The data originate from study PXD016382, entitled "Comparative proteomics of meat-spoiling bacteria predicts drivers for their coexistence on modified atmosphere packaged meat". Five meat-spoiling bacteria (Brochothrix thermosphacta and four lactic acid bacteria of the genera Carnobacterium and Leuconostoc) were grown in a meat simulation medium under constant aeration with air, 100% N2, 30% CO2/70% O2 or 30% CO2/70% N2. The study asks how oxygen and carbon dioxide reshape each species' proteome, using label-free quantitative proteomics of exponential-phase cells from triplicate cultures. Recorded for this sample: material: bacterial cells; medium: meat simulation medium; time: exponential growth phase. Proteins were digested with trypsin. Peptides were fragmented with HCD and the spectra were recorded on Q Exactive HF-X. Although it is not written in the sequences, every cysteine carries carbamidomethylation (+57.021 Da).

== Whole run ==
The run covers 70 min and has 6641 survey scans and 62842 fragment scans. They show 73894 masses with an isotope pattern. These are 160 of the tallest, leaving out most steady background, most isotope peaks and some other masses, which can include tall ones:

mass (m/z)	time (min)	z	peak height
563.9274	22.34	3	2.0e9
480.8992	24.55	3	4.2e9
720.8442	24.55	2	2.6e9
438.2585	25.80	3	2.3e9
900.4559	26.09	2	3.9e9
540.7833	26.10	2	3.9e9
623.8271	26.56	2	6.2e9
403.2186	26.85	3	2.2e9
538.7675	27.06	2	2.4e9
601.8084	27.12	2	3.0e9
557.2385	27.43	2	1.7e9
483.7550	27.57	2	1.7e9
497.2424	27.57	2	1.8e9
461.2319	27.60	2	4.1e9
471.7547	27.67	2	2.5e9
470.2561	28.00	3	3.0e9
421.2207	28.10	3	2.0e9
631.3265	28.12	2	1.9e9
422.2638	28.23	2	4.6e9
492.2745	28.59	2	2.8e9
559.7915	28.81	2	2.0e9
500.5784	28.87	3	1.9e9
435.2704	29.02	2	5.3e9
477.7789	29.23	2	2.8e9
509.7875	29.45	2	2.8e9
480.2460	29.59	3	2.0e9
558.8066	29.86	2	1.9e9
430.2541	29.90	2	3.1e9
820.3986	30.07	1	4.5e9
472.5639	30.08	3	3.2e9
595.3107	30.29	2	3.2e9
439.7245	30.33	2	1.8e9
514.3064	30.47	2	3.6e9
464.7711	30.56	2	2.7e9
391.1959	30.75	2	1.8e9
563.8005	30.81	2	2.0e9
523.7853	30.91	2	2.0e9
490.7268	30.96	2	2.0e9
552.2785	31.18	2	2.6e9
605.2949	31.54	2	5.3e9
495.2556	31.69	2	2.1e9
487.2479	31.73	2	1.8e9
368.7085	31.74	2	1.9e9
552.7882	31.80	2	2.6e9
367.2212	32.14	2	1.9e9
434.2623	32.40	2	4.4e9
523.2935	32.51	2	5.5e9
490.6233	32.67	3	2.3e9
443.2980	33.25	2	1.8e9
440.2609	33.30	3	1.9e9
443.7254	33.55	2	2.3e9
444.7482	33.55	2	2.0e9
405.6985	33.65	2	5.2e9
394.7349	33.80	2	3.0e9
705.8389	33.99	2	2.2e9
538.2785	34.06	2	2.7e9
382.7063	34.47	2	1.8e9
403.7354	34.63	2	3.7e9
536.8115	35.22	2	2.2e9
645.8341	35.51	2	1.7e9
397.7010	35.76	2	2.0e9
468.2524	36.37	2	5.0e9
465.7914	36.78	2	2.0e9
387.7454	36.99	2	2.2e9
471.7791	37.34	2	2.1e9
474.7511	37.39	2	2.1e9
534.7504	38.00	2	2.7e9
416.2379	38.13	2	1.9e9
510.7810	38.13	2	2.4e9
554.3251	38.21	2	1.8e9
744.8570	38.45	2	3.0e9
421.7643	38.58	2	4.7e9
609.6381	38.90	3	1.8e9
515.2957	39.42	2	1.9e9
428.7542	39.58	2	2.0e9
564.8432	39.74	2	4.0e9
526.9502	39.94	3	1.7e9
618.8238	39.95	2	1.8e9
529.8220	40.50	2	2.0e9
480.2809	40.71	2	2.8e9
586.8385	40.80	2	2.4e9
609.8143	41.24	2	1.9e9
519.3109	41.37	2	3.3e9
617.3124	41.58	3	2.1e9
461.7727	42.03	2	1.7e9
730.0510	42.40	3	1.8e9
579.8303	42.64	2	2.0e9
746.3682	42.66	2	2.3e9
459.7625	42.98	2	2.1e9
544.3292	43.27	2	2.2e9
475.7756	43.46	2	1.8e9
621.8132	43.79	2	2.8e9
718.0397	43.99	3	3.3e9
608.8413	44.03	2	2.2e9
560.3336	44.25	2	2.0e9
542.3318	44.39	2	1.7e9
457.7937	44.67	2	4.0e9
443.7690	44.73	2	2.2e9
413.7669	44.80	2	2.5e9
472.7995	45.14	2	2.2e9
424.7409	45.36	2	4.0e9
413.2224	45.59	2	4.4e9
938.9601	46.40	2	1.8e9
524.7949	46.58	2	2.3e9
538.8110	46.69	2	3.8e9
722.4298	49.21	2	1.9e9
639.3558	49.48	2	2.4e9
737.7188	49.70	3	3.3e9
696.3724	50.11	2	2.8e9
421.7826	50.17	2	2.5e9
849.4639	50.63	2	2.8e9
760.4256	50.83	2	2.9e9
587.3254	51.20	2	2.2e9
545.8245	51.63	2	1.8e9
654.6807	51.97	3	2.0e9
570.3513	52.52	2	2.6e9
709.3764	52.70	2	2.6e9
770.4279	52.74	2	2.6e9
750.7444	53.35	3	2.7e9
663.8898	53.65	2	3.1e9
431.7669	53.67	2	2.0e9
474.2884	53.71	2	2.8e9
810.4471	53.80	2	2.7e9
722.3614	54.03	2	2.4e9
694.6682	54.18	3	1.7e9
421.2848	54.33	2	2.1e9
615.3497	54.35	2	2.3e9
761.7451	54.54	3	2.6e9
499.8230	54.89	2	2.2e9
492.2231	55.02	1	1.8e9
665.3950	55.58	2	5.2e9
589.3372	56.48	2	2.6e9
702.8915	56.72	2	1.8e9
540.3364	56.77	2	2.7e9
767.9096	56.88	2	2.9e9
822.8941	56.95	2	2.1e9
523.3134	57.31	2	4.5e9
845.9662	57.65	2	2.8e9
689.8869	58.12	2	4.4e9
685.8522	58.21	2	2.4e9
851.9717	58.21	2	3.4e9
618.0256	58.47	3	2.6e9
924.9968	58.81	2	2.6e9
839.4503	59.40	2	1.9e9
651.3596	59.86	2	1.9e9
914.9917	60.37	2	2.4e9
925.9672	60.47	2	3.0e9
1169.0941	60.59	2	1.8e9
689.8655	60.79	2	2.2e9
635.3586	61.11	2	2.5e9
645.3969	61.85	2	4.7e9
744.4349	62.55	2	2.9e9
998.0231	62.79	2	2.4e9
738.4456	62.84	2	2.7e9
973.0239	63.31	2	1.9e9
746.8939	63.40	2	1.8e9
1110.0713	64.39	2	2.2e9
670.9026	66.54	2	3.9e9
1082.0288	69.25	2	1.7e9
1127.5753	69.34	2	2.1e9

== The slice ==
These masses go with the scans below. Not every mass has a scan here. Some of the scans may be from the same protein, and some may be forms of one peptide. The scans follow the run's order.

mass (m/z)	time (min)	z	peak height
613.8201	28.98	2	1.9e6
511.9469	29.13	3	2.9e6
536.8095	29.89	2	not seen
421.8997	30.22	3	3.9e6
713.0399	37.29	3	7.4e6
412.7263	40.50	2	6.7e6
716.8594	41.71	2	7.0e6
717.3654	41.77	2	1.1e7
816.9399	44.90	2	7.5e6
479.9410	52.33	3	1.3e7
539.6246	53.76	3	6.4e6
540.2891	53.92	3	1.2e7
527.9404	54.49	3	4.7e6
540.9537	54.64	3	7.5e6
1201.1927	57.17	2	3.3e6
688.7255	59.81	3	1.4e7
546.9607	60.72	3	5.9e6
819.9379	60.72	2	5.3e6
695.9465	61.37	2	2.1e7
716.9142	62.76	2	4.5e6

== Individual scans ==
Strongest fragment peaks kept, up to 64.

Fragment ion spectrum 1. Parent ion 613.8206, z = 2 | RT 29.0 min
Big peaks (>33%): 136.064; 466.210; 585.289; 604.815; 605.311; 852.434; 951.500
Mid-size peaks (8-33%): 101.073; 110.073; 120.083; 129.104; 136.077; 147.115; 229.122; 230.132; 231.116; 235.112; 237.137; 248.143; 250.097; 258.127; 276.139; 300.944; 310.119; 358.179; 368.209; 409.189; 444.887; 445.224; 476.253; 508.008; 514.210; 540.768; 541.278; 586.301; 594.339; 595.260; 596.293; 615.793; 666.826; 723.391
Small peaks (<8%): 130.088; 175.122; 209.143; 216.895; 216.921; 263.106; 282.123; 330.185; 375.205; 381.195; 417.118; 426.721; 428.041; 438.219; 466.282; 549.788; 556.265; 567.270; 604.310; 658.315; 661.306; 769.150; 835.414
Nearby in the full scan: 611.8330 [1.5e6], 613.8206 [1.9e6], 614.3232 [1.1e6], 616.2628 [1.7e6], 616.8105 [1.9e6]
Suggested sequence: QFVEEQYRK
Est. probability: 0.99
Alternative assignments: nothing close
Peaks accounted for: precursor-NH3 2+ 605.311, precursor-H2O 2+ 604.815, y6 852.434, y7 951.500, y1-H2O 129.104, a2 248.143, y5 723.391, y1 147.115, b8 2+ 540.768, b2 276.139, y4 594.339, b3-NH3 358.179, b2-H2O 258.127, y7 2+ 476.253, imm(Y) 136.077, imm(F) 120.083, y8-NH3 2+ 541.278, a1 101.073, y1-NH3 130.088, y8 2+ 549.788, y6 2+ 426.721, y3 466.282, y6-NH3 835.414, b3 375.205

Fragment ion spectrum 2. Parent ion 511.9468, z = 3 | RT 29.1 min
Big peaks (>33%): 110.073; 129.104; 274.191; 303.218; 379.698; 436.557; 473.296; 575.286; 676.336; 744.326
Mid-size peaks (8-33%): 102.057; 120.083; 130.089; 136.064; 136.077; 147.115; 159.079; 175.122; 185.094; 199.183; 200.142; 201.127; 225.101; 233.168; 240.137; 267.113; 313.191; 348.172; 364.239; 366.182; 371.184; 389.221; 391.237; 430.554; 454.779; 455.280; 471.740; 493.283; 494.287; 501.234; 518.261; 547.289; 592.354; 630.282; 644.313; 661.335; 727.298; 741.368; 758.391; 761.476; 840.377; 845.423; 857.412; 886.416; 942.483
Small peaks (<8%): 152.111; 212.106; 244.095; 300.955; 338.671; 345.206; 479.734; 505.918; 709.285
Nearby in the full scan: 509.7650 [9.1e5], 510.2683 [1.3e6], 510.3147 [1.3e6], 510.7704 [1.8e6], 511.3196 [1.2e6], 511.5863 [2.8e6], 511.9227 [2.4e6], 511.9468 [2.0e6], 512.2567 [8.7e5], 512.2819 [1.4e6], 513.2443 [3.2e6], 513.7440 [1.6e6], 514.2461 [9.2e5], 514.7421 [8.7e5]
Suggested sequence: LIHEVPSPNEDKR
Est. probability: 0.99
Alternative assignments: nothing close
Peaks accounted for: imm(H) 110.073, y11 3+ 436.557, y6 2+ 379.698, y2 303.218, y6 758.391, b5 592.354, y1 175.122, a2 199.183, y5 661.335, HEV internal 366.182, y8 2+ 471.740, b4 493.283, imm(E) 102.057, y8 942.483, y6-NH3 2+ 371.184, b3 364.239, HEV-H2O internal 348.172, y6-NH3 741.368, y7 845.423, y4 547.289, y5-NH3 644.313, b6 2+ 345.206, y2 2+ 152.111

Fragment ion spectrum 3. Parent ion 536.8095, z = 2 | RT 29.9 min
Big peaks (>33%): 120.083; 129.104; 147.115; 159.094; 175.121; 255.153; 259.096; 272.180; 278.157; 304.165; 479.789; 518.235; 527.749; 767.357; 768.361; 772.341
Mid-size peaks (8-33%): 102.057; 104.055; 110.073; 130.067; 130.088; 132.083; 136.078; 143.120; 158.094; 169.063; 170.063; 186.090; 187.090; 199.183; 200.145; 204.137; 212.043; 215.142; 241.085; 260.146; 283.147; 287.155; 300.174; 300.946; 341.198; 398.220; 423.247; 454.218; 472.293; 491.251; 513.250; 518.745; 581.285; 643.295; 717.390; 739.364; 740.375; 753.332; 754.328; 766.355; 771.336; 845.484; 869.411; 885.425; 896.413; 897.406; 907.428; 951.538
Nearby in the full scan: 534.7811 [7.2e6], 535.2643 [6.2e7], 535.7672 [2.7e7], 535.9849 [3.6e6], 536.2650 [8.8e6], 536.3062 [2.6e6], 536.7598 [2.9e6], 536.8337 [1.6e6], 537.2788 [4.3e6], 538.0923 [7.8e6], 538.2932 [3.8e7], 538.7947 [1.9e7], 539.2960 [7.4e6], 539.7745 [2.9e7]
Suggested sequence: no peptide assigned

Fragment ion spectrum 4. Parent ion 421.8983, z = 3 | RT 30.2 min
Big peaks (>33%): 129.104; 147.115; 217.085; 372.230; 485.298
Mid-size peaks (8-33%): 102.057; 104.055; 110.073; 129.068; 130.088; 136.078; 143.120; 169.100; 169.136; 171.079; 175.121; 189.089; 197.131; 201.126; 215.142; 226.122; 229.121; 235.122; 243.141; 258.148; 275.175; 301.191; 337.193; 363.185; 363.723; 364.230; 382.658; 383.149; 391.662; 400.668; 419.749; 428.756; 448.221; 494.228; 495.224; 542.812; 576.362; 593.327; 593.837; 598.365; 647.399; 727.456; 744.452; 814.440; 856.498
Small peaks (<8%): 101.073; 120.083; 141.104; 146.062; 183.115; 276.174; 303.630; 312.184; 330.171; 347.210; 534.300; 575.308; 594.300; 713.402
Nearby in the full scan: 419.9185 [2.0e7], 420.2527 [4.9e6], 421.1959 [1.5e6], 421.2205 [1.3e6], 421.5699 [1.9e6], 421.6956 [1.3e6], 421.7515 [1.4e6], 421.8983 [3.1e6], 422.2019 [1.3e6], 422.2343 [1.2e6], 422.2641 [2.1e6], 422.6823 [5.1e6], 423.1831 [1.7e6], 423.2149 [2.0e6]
Suggested sequence: no confident match

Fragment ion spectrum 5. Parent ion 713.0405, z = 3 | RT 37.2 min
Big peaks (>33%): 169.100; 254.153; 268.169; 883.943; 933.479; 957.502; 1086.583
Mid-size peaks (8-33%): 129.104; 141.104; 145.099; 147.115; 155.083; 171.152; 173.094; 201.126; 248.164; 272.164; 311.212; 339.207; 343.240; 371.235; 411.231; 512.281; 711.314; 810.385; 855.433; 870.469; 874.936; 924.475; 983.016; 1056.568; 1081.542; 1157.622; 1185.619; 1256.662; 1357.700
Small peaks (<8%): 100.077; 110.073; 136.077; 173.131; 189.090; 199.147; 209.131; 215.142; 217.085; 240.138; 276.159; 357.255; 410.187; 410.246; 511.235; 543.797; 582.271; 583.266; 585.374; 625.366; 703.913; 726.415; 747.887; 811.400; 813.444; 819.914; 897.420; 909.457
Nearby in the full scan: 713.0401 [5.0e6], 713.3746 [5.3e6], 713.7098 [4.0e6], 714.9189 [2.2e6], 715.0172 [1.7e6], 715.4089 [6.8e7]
Suggested sequence: ATVVGAGSHTAEVSGSTITYTK
Est. probability: 0.99
Alternative assignments: nothing close
Peaks accounted for: b3-H2O 254.153, y18 2+ 883.943, y19 2+ 933.479, y9 957.502, b3 272.164, b2 173.094, y8 870.469, y4 512.281, VV-CO internal 171.152, a2 145.099, b12 1081.542, y2 248.164, y20 2+ 983.016, y12 1256.662, y18-H2O 2+ 874.936, y10 1056.568, y3 411.231, b2-H2O 155.083, b4 371.235, y1 147.115, y19-H2O 2+ 924.475, a4 343.240, y17 2+ 855.433, y11 1185.619, y13 1357.700, y1-H2O 129.104, TV internal 201.126, VV internal 199.147, y16-NH3 2+ 811.400, y7 813.444, TV-CO internal 173.131, y6 726.415, y5 625.366, y16 2+ 819.914, y14 2+ 747.887, imm(Y) 136.077, TI internal 215.142, ST internal 189.090, imm(H) 110.073, b5-H2O 410.246

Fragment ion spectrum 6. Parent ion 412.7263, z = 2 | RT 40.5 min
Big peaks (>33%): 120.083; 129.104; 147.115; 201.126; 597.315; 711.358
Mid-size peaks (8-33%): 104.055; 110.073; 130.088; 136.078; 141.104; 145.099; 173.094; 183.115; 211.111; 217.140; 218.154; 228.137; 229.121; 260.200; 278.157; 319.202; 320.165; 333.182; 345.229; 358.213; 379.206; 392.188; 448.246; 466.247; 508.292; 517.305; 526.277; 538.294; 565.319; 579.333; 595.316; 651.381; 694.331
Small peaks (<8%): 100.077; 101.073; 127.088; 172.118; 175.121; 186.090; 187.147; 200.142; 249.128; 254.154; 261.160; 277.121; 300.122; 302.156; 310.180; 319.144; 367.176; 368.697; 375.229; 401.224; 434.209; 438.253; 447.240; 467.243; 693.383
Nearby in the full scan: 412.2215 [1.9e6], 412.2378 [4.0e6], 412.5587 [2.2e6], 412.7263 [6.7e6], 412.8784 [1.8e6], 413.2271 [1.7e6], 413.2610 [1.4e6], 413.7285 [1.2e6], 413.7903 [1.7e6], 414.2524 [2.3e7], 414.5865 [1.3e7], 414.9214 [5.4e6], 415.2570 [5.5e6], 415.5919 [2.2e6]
Suggested sequence: LNAFTMK
Est. probability: 0.99
Alternative assignments: nothing close
Peaks accounted for: y1-H2O 129.104, y6 711.358, y1 147.115, imm(F) 120.083, y5 597.315, y3 379.206, y6-NH3 694.331, b2 228.137, y2 278.157, y1-NH3 130.088, b2-NH3 211.111, y4 526.277, AFT internal 320.165, imm(M) 104.055, a2 200.142, NAFT internal 434.209, AFT-H2O internal 302.156

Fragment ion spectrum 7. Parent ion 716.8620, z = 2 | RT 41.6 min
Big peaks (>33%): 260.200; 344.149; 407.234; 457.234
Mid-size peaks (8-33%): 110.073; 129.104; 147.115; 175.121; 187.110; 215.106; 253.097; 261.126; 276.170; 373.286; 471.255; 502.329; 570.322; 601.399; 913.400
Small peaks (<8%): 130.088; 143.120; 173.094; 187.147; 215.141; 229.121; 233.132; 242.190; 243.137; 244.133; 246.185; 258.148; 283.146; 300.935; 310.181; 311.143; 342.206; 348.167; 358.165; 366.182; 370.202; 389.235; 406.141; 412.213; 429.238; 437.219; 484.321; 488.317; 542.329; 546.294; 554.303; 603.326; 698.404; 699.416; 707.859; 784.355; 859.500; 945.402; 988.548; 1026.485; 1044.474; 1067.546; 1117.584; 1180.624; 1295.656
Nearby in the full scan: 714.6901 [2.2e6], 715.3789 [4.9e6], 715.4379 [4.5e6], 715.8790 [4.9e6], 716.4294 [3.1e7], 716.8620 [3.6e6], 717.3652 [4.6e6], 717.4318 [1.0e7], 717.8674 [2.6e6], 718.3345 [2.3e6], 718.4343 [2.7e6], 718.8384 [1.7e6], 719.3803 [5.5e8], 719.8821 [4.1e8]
Suggested sequence: HDLAETYDVIEK
Est. probability: 0.99
Alternative assignments: nothing close
Peaks accounted for: imm(H) 110.073, y1 147.115, b2 253.097, y1-H2O 129.104, y10 1180.624, b8 945.402, b9 1044.474, y1-NH3 130.088, b3 366.182, y9 1067.546, y2-H2O 258.148, y4 488.317, y11 1295.656, precursor-H2O 2+ 707.859, b4 437.219, b3-H2O 348.167

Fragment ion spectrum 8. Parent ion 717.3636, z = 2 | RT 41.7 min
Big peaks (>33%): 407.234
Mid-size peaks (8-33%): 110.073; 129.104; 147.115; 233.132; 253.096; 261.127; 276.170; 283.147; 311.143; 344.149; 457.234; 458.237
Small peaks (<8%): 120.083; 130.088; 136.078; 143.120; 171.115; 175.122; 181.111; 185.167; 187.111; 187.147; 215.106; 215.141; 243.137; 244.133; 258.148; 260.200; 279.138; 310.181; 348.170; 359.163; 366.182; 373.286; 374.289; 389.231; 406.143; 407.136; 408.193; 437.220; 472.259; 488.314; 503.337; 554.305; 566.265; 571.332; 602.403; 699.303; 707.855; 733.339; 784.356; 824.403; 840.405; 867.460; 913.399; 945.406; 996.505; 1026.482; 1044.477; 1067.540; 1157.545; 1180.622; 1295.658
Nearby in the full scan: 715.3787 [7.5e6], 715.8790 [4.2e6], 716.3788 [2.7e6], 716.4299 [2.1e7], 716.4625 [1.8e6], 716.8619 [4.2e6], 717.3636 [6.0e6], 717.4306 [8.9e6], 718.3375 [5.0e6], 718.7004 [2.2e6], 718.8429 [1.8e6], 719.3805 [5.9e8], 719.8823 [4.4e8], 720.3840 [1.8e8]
Suggested sequence: HDLAETYDVIEK at M+1
Est. probability: 0.99
Alternative assignments: nothing close
Peaks accounted for: imm(H) 110.073, b2 253.096, y1 147.115, DVIE internal 457.234, y1-H2O 129.104, b8 945.406, y2-H2O 258.148, imm(Y) 136.078, b9 1044.477, y10 1180.622, y1-NH3 130.088, b3 366.182, b3-H2O 348.170, b4 437.220, y11 1295.658, y9 1067.540, b5 566.265, y4 488.314, y8 996.505, precursor-H2O 2+ 707.855, y7 867.460

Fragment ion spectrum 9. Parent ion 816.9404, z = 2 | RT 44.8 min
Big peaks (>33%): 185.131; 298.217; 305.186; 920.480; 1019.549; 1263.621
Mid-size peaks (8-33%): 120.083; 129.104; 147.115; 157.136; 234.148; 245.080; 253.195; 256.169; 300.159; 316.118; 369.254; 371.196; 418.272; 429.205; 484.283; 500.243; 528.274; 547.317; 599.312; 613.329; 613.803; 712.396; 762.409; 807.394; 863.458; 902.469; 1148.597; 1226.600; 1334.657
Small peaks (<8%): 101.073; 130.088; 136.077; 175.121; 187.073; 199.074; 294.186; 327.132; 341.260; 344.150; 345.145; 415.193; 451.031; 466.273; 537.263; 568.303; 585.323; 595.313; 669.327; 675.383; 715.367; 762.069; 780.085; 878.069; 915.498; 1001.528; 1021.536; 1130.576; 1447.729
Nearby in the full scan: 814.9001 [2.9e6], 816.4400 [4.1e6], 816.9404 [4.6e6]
Suggested sequence: LALADEVGTSQEIASK at M+1
Est. probability: 0.99
Alternative assignments: nothing close
Peaks accounted for: y9 920.480, b2 185.131, b3 298.217, y10 1019.549, y12 1263.621, y3 305.186, a2 157.136, y13 1334.657, y11 1148.597, y2 234.148, LAD internal 300.159, y8 863.458, y1 147.115, y7 762.409, LADE internal 429.205, y4 418.272, y1-H2O 129.104, b6 613.329, QEI internal 371.196, ALA internal 256.169, b5 484.283, b4 369.254, DE internal 245.080, b7 712.396, y5 547.317, y9-H2O 902.469, ADE internal 316.118, imm(Q) 101.073, a4 341.260, y1-NH3 130.088, DEV internal 344.150, AD internal 187.073, y11-H2O 1130.576, b5-H2O 466.273, b6-H2O 595.313, SQE-H2O internal 327.132, SQE internal 345.145, y14-H2O 2+ 715.367

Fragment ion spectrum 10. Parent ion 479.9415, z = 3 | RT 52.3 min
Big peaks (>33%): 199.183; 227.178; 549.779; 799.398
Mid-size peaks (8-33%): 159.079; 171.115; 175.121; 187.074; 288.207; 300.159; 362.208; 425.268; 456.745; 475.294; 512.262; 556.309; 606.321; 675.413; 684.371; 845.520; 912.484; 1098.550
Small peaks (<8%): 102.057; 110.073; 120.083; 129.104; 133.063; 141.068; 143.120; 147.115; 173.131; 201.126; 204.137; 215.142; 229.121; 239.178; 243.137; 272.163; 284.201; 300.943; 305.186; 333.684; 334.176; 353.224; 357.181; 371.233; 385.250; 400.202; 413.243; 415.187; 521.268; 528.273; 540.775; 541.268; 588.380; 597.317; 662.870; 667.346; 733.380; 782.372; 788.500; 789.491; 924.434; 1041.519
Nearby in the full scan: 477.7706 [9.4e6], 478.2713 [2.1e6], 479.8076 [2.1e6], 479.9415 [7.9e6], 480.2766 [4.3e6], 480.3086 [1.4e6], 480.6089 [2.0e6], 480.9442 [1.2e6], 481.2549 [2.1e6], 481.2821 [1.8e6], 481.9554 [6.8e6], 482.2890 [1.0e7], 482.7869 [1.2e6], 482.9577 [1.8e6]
Suggested sequence: ILIGELDQMHLR
Est. probability: 0.99
Alternative assignments: nothing close
Peaks accounted for: a2 199.183, b2 227.178, y9 2+ 549.779, y6 799.398, y9 1098.550, y5 684.371, IGE internal 300.159, y7 912.484, y10 2+ 606.321, y3 425.268, y7 2+ 456.745, y4 556.309, y1 175.121, GE internal 187.074, y2 288.207, y8-H2O 2+ 512.262, GE-CO internal 159.079, y6 2+ 400.202, LD-CO internal 201.126, y8 2+ 521.268, y5-NH3 667.346, y8 1041.519, EL-CO internal 215.142, imm(E) 102.057, GELD internal 415.187, y9-H2O 2+ 540.775, y9-NH3 2+ 541.268, y5-NH3 2+ 334.176, y6-NH3 782.372, y10-H2O 2+ 597.317, LIGE internal 413.243, y11 2+ 662.870, LDQ internal 357.181, imm(H) 110.073, EL internal 243.137, LD internal 229.121
Probably mixed in: LGISLLGTGK, 2+, precursor 479.81. Ions: y1 147.115, b2 171.115, y2 204.137, b3 284.201, y3 305.186, y4 362.208, b4 371.233, y5 475.294, y6 588.380, y7 675.413, y8 788.500, y9 845.520

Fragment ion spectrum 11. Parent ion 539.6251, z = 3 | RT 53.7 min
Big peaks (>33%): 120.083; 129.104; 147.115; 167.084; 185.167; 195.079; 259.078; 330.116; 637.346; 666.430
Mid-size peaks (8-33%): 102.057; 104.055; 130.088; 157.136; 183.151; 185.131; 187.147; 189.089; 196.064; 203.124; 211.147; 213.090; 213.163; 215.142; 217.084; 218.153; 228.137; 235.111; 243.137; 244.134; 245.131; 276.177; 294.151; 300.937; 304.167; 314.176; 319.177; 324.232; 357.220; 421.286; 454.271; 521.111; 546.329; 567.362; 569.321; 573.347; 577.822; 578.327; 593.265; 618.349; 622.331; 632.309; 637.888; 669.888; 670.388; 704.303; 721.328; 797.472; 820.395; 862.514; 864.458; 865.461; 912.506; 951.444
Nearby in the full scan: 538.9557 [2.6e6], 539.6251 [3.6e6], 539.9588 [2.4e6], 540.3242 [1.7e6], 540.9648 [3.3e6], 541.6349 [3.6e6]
Suggested sequence: KDPLIVMVQEDMAK
Est. probability: 0.99
Alternative assignments: nothing close
Peaks accounted for: y1-H2O 129.104, b6 666.430, y1 147.115, b5 567.362, imm(M) 104.055, y6 721.328, y7 820.395, b7 797.472, y1-NH3 130.088, y6-NH3 704.303, y8 951.444, y5 593.265, imm(E) 102.057, b2 244.134, y2 218.153, b4 454.271

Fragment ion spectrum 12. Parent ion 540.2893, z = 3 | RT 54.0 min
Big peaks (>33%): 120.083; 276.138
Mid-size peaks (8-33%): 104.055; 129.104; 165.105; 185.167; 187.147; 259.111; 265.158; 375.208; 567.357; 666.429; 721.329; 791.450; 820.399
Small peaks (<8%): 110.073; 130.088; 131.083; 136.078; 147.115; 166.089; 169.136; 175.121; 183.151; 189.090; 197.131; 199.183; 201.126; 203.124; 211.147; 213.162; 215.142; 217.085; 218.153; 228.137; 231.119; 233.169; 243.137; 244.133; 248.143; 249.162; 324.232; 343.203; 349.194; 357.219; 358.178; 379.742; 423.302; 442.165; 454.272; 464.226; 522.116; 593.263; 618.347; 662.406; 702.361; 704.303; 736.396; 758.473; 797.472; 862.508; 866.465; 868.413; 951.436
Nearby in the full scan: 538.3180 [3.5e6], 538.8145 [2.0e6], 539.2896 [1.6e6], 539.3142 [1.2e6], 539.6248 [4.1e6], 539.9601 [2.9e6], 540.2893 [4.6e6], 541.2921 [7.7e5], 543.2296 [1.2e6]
Suggested sequence: KDPLIVMVQEDMAK at M+2
Est. probability: 0.90
Alternative assignments: nothing close
Peaks accounted for: b6 666.429, b5 567.357, imm(M) 104.055, y1-H2O 129.104, y6 721.329, y7 820.399, y1 147.115, y6-NH3 704.303, b7 797.472, PLI internal 324.232, y5 593.263, y8 951.436, b4 454.272, y4 464.226, b2 244.133, y2-NH3 201.126, PLIV internal 423.302, y1-NH3 130.088, y3 349.194, y2 218.153

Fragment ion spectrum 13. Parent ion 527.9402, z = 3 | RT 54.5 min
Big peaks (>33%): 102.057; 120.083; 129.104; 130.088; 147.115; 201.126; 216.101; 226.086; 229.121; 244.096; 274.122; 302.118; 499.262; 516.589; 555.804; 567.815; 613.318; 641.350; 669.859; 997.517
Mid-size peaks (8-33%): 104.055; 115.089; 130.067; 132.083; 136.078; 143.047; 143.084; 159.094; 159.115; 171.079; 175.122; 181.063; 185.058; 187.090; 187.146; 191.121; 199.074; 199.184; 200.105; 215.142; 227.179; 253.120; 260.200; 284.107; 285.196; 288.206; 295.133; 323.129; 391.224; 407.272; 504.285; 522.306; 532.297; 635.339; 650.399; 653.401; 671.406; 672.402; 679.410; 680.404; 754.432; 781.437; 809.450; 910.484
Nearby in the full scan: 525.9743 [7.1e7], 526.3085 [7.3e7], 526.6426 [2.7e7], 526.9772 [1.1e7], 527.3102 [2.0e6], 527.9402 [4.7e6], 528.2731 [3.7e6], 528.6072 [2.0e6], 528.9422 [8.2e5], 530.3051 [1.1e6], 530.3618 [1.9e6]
Suggested sequence: NELDLSEMKDFIK
Est. probability: 0.99
Alternative assignments: nothing close
Peaks accounted for: y10 2+ 613.318, y1 147.115, y1-H2O 129.104, LS internal 201.126, y8 2+ 499.262, a2 216.101, imm(F) 120.083, y1-NH3 130.088, y9 2+ 555.804, y8 997.517, b2 244.096, imm(E) 102.057, y11 2+ 669.859, LD internal 229.121, b2-H2O 226.086, y2 260.200, y6 2+ 391.224, y6 781.437, y3 407.272, y7 910.484, y5 650.399, imm(M) 104.055, y4-H2O 504.285

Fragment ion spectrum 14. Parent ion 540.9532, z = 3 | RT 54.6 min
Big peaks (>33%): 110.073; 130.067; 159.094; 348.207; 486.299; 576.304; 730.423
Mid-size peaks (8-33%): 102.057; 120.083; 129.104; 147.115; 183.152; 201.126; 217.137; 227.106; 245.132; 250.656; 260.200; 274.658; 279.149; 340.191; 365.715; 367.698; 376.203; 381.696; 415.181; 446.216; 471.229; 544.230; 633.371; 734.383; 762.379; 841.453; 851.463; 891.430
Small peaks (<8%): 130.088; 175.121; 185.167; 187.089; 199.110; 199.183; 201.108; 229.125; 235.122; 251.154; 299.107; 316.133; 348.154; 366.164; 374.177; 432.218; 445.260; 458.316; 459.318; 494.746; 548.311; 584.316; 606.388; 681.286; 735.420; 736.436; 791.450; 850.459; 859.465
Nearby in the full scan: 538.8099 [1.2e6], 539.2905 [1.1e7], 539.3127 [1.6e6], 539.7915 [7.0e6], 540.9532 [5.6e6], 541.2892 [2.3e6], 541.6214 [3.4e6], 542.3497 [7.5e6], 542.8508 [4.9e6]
Suggested sequence: PIHPMWEPFPEIK
Est. probability: 0.99
Alternative assignments: nothing close
Peaks accounted for: y4 486.299, y6 730.423, imm(W) 159.094, b3 348.207, imm(H) 110.073, b5 576.304, y2 260.200, EP internal 227.106, b6 762.379, PF-CO internal 217.137, y6 2+ 365.715, imm(E) 102.057, b7 891.430, PEI internal 340.191, y5 633.371, PF internal 245.132, imm(F) 120.083, b6 2+ 381.696, y1 147.115, EPFP internal 471.229, b7 2+ 446.216, PMWE internal 544.230, a2 183.152, y1-H2O 129.104, y7-H2O 841.453, HP internal 235.122, PFPEI internal 584.316, IH internal 251.154, y1-NH3 130.088, a5 548.311, b4 445.260, WE internal 316.133, b8 2+ 494.746, EP-CO internal 199.110, HPM internal 366.164, y7 859.465, EPF internal 374.177

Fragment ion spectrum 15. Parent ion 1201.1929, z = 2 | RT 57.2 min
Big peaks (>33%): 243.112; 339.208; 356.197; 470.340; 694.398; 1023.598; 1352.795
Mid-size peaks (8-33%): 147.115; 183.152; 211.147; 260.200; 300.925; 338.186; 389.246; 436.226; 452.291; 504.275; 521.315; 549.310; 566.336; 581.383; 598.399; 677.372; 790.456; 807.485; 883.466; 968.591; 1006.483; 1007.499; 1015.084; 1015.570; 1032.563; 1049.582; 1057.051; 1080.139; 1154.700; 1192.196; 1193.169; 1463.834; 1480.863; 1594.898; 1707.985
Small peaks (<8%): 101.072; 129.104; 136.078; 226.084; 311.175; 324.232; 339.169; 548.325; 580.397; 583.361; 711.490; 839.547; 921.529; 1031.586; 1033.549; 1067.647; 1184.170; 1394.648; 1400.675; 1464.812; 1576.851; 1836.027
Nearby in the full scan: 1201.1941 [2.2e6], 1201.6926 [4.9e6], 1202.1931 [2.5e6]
Suggested sequence: QNLPIQLNQPTSVEQLQPIIK
Est. probability: 0.99
Alternative assignments: nothing close
Peaks accounted for: y12 1352.795, y4 470.340, PIQ internal 339.208, b3 356.197, b2 243.112, b6 694.398, y18 2+ 1023.598, precursor-H2O 2+ 1192.196, y14 1594.898, b5-NH3 549.310, b5 566.336, b9-NH3 1032.563, b6-NH3 677.372, LP-CO internal 183.152, b7-NH3 790.456, y8 968.591, LPIQ internal 452.291, b3-H2O 338.186, LP internal 211.147, y15 1707.985, y19 2+ 1080.139, b7 807.485, y5 598.399, b9 1049.582, y2 260.200, b4-NH3 436.226, y13 1480.863, y1 147.115, y18-NH3 2+ 1015.084, y10 1154.700, y13-NH3 1463.834, b8 921.529, y7 839.547, y6 711.490, b9-H2O 1031.586, LPI internal 324.232, a1 101.072, b3-NH3 339.169, b5-H2O 548.325, y1-H2O 129.104, b2-NH3 226.084

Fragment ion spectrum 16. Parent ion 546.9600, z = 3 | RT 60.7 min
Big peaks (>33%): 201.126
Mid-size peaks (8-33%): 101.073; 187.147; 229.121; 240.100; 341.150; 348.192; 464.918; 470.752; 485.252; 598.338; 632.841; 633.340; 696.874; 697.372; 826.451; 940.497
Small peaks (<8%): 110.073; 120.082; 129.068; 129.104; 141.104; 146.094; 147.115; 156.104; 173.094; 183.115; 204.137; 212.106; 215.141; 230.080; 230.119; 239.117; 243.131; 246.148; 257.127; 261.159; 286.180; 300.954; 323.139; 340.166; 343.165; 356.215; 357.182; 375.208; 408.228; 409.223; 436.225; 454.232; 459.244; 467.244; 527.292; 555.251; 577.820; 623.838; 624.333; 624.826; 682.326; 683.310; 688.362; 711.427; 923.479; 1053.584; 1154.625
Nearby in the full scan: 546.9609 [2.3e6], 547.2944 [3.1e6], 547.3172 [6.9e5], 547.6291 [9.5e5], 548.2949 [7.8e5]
Suggested sequence: DIQQTINDLLHSGGK
Est. probability: 0.99
Alternative assignments: nothing close
Peaks accounted for: a2 201.126, y5 485.252, y9 940.497, y13-NH3 2+ 697.372, y4 348.192, b2 229.121, imm(Q) 101.073, TI-CO internal 187.147, y6 598.338, y13-H2O 2+ 696.874, y9 2+ 470.752, y12-NH3 2+ 633.340, y12-H2O 2+ 632.841, y8 826.451, y7 711.427, y11 2+ 577.820, y3 261.159, QQ internal 257.127, y10 2+ 527.292, b3 357.182, y10 1053.584, y1-H2O 129.104, imm(H) 110.073, b10 1154.625, TI internal 215.141, IND internal 343.165, y5-H2O 467.244, y1 147.115, y2 204.137, y5 2+ 243.131, ND internal 230.080, y7 2+ 356.215

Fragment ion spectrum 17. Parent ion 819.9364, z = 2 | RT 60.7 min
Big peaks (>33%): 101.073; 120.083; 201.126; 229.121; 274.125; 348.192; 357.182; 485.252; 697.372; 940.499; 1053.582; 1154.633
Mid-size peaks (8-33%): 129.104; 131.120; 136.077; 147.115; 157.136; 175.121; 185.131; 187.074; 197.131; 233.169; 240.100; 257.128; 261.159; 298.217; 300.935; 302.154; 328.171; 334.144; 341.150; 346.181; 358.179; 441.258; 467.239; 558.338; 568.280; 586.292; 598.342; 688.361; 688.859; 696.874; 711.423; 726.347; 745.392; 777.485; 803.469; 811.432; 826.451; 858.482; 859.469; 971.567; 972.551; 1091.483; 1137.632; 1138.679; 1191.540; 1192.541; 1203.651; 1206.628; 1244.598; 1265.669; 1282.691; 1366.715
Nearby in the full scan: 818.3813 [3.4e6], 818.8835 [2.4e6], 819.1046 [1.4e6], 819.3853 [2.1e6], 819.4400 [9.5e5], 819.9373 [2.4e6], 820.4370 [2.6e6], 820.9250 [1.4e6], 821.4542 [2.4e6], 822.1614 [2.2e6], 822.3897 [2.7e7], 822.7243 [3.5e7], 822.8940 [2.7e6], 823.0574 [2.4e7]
The same neutral mass as scan 16, at another charge and at about the same time. Recurring here: scan 16's y3, y4, y5, y6, y7, y8, y9 and y10.
Suggested sequence: DIQQTINDLLHSGGK
Est. probability: 0.99
Alternative assignments: nothing close
Peaks accounted for: a2 201.126, y5 485.252, y11 1154.633, y9 940.499, y13-NH3 2+ 697.372, imm(Q) 101.073, b2 229.121, y4 348.192, b3 357.182, y10 1053.582, QQ internal 257.128, y13-H2O 2+ 696.874, y3 261.159, b5 586.292, y6 598.342, b5-H2O 568.280, y12-NH3 1265.669, y7 711.423, y12 1282.691, y8 826.451, y1-H2O 129.104, y1 147.115, QQT internal 358.179, y5-H2O 467.239

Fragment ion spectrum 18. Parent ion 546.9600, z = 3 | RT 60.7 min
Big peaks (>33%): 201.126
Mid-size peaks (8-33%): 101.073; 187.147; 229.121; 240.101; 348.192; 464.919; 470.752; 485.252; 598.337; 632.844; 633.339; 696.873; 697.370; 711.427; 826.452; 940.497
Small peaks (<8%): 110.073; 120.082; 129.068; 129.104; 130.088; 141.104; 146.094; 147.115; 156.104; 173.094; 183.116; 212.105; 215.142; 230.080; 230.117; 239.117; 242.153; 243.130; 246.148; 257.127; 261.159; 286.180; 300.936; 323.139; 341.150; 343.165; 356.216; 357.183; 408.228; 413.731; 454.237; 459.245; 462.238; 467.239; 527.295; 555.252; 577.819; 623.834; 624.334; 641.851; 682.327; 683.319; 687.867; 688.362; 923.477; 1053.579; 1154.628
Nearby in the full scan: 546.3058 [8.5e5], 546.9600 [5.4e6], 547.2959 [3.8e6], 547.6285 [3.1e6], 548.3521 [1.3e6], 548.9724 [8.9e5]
Same precursor as scan 16 and at about the same time. Recurring here: scan 16's y7, y7 2+, y8, y9, y9 2+, y10, y10 2+ and y11 2+.
Suggested sequence: DIQQTINDLLHSGGK
Est. probability: 0.99
Alternative assignments: nothing close
Peaks accounted for: a2 201.126, y9 940.497, y5 485.252, y13-NH3 2+ 697.370, TI-CO internal 187.147, b2 229.121, y4 348.192, y13-H2O 2+ 696.873, imm(Q) 101.073, y6 598.337, y12-NH3 2+ 633.339, y9 2+ 470.752, y12-H2O 2+ 632.844, y7 711.427, y8 826.452, y11 2+ 577.819, y3 261.159, b10 1154.628, QQ internal 257.127, y10 2+ 527.295, y10 1053.579, TI internal 215.142, y1-H2O 129.104, imm(H) 110.073, b3 357.183, y1 147.115, QT-H2O internal 212.105, QT internal 230.117, y9-NH3 923.477, y5-H2O 467.239, IND internal 343.165, y9-NH3 2+ 462.238, IQ internal 242.153, y12 2+ 641.851, y8 2+ 413.731, y5 2+ 243.130, ND internal 230.080, y7 2+ 356.216, y1-NH3 130.088

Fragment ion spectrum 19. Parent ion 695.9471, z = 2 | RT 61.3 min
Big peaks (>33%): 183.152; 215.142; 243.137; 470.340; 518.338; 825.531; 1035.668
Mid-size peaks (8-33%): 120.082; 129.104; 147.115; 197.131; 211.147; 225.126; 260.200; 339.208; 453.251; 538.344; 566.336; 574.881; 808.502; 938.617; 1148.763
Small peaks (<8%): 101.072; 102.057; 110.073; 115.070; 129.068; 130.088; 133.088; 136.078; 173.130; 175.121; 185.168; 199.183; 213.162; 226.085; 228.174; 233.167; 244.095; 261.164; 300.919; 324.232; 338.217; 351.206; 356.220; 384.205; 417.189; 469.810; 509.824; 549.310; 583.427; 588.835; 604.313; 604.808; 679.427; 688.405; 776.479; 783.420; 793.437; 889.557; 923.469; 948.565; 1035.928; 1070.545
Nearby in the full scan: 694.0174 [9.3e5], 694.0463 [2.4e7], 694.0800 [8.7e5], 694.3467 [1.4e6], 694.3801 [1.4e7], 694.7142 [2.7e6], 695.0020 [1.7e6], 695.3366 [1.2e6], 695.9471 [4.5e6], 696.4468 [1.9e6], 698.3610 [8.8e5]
Suggested sequence: EILPIQNIPILK
Est. probability: 0.99
Alternative assignments: nothing close
Peaks accounted for: b2 243.137, y9 1035.668, y9 2+ 518.338, a2 215.142, y4 470.340, LP-CO internal 183.152, y7 825.531, PIQNI internal 566.336, y10 2+ 574.881, LP internal 211.147, y1 147.115, y2 260.200, PIQN internal 453.251, b2-H2O 225.126, y8 938.617, PIQ internal 339.208, y1-H2O 129.104, y7-NH3 808.502, y10 1148.763, b3 356.220, y9-NH3 2+ 509.824, y1-NH3 130.088, ILP internal 324.232, y5 583.427, a1 102.057, imm(Q) 101.072, y8 2+ 469.810

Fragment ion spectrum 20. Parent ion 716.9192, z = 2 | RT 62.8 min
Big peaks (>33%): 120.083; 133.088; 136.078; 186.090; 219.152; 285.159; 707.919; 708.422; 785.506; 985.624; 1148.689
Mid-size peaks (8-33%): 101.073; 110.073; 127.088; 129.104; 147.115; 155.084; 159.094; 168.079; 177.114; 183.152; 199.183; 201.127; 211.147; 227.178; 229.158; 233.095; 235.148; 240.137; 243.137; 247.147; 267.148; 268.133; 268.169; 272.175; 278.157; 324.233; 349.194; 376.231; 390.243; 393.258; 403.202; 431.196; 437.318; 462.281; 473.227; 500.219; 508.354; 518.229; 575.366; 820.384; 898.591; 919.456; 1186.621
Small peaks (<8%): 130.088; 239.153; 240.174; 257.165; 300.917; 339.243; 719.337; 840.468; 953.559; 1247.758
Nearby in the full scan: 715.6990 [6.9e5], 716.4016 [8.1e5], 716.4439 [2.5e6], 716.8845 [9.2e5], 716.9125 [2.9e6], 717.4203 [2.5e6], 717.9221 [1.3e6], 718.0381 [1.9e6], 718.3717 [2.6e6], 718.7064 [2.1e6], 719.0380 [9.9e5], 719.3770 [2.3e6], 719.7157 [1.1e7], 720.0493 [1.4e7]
Suggested sequence: QGVYSLPLILAMK
Est. probability: 0.90
Alternative assignments: nothing close
Peaks accounted for: imm(Y) 136.078, y7 785.506, b3 285.159, b2 186.090, precursor-H2O 2+ iso1 708.422, precursor-H2O 2+ 707.919, y10 1148.689, y9 985.624, y1 147.115, b3-NH3 268.133, y2 278.157, y4 462.281, LI internal 227.178, b2-H2O 168.079, y1-H2O 129.104, y3 349.194, y8 898.591, PLILA internal 508.354, LI-CO internal 199.183, LP internal 211.147, LPL internal 324.233, b3-H2O 267.148, a1 101.073, LP-CO internal 183.152, LPLI internal 437.318, b5-NH3 518.229, y5 575.366, b4-NH3 431.196, SL internal 201.127, y7 2+ 393.258, b9-H2O 953.559, y1-NH3 130.088, a3 257.165, y11 1247.758, b8-H2O 840.468

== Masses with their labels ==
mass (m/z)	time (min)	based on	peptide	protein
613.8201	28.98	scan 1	QFVEEQYRK	eutA
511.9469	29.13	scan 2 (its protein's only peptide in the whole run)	LIHEVPSPNEDKR	PadR family transcriptional regulator (A0AAW9K9W4) (rests on one peptide)
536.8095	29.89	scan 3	no label	-
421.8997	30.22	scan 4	no label	-
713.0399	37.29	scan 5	ATVVGAGSHTAEVSGSTITYTK	eutA
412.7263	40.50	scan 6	LNAFTMK	Polyprenyl synthetase family protein (A0AAW9JWU0)
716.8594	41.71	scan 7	HDLAETYDVIEK	Polyprenyl synthetase family protein (A0AAW9JWU0)
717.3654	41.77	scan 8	HDLAETYDVIEK at M+1	Polyprenyl synthetase family protein (A0AAW9JWU0)
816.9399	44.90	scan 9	LALADEVGTSQEIASK at M+1	eutA
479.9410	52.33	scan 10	ILIGELDQMHLR	Polyprenyl synthetase family protein (A0AAW9JWU0)
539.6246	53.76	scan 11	KDPLIVMVQEDMAK	eutA
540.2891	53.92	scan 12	KDPLIVMVQEDMAK at M+2	eutA
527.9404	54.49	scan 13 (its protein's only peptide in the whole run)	NELDLSEMKDFIK	Uncharacterized protein (A0AAW9K167) (rests on one peptide)
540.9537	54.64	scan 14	PIHPMWEPFPEIK	Polyprenyl synthetase family protein (A0AAW9JWU0)
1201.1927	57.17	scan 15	QNLPIQLNQPTSVEQLQPIIK	eutA
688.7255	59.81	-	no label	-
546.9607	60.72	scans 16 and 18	DIQQTINDLLHSGGK	Polyprenyl synthetase family protein (A0AAW9JWU0)
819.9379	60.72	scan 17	DIQQTINDLLHSGGK	Polyprenyl synthetase family protein (A0AAW9JWU0)
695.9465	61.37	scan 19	EILPIQNIPILK	eutA
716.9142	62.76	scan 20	QGVYSLPLILAMK	Polyprenyl synthetase family protein (A0AAW9JWU0)

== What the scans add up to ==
- Scans 1, 5, 9, 11, 12, 15 and 19: 6 peptides of Ethanolamine ammonia-lyase reactivating factor EutA (eutA, A0AAW9JQH7). These scans cover residues 69-77, 203-223, 312-361 and 411-424 of its 476 residues.
- Scans 6, 7, 8, 10, 14, 16, 17, 18 and 20: 6 peptides of Polyprenyl synthetase family protein (RAK27_00710, A0AAW9JWU0). These scans cover residues 2-26, 34-48, 141-147, 149-160 and 240-252 of its 328 residues.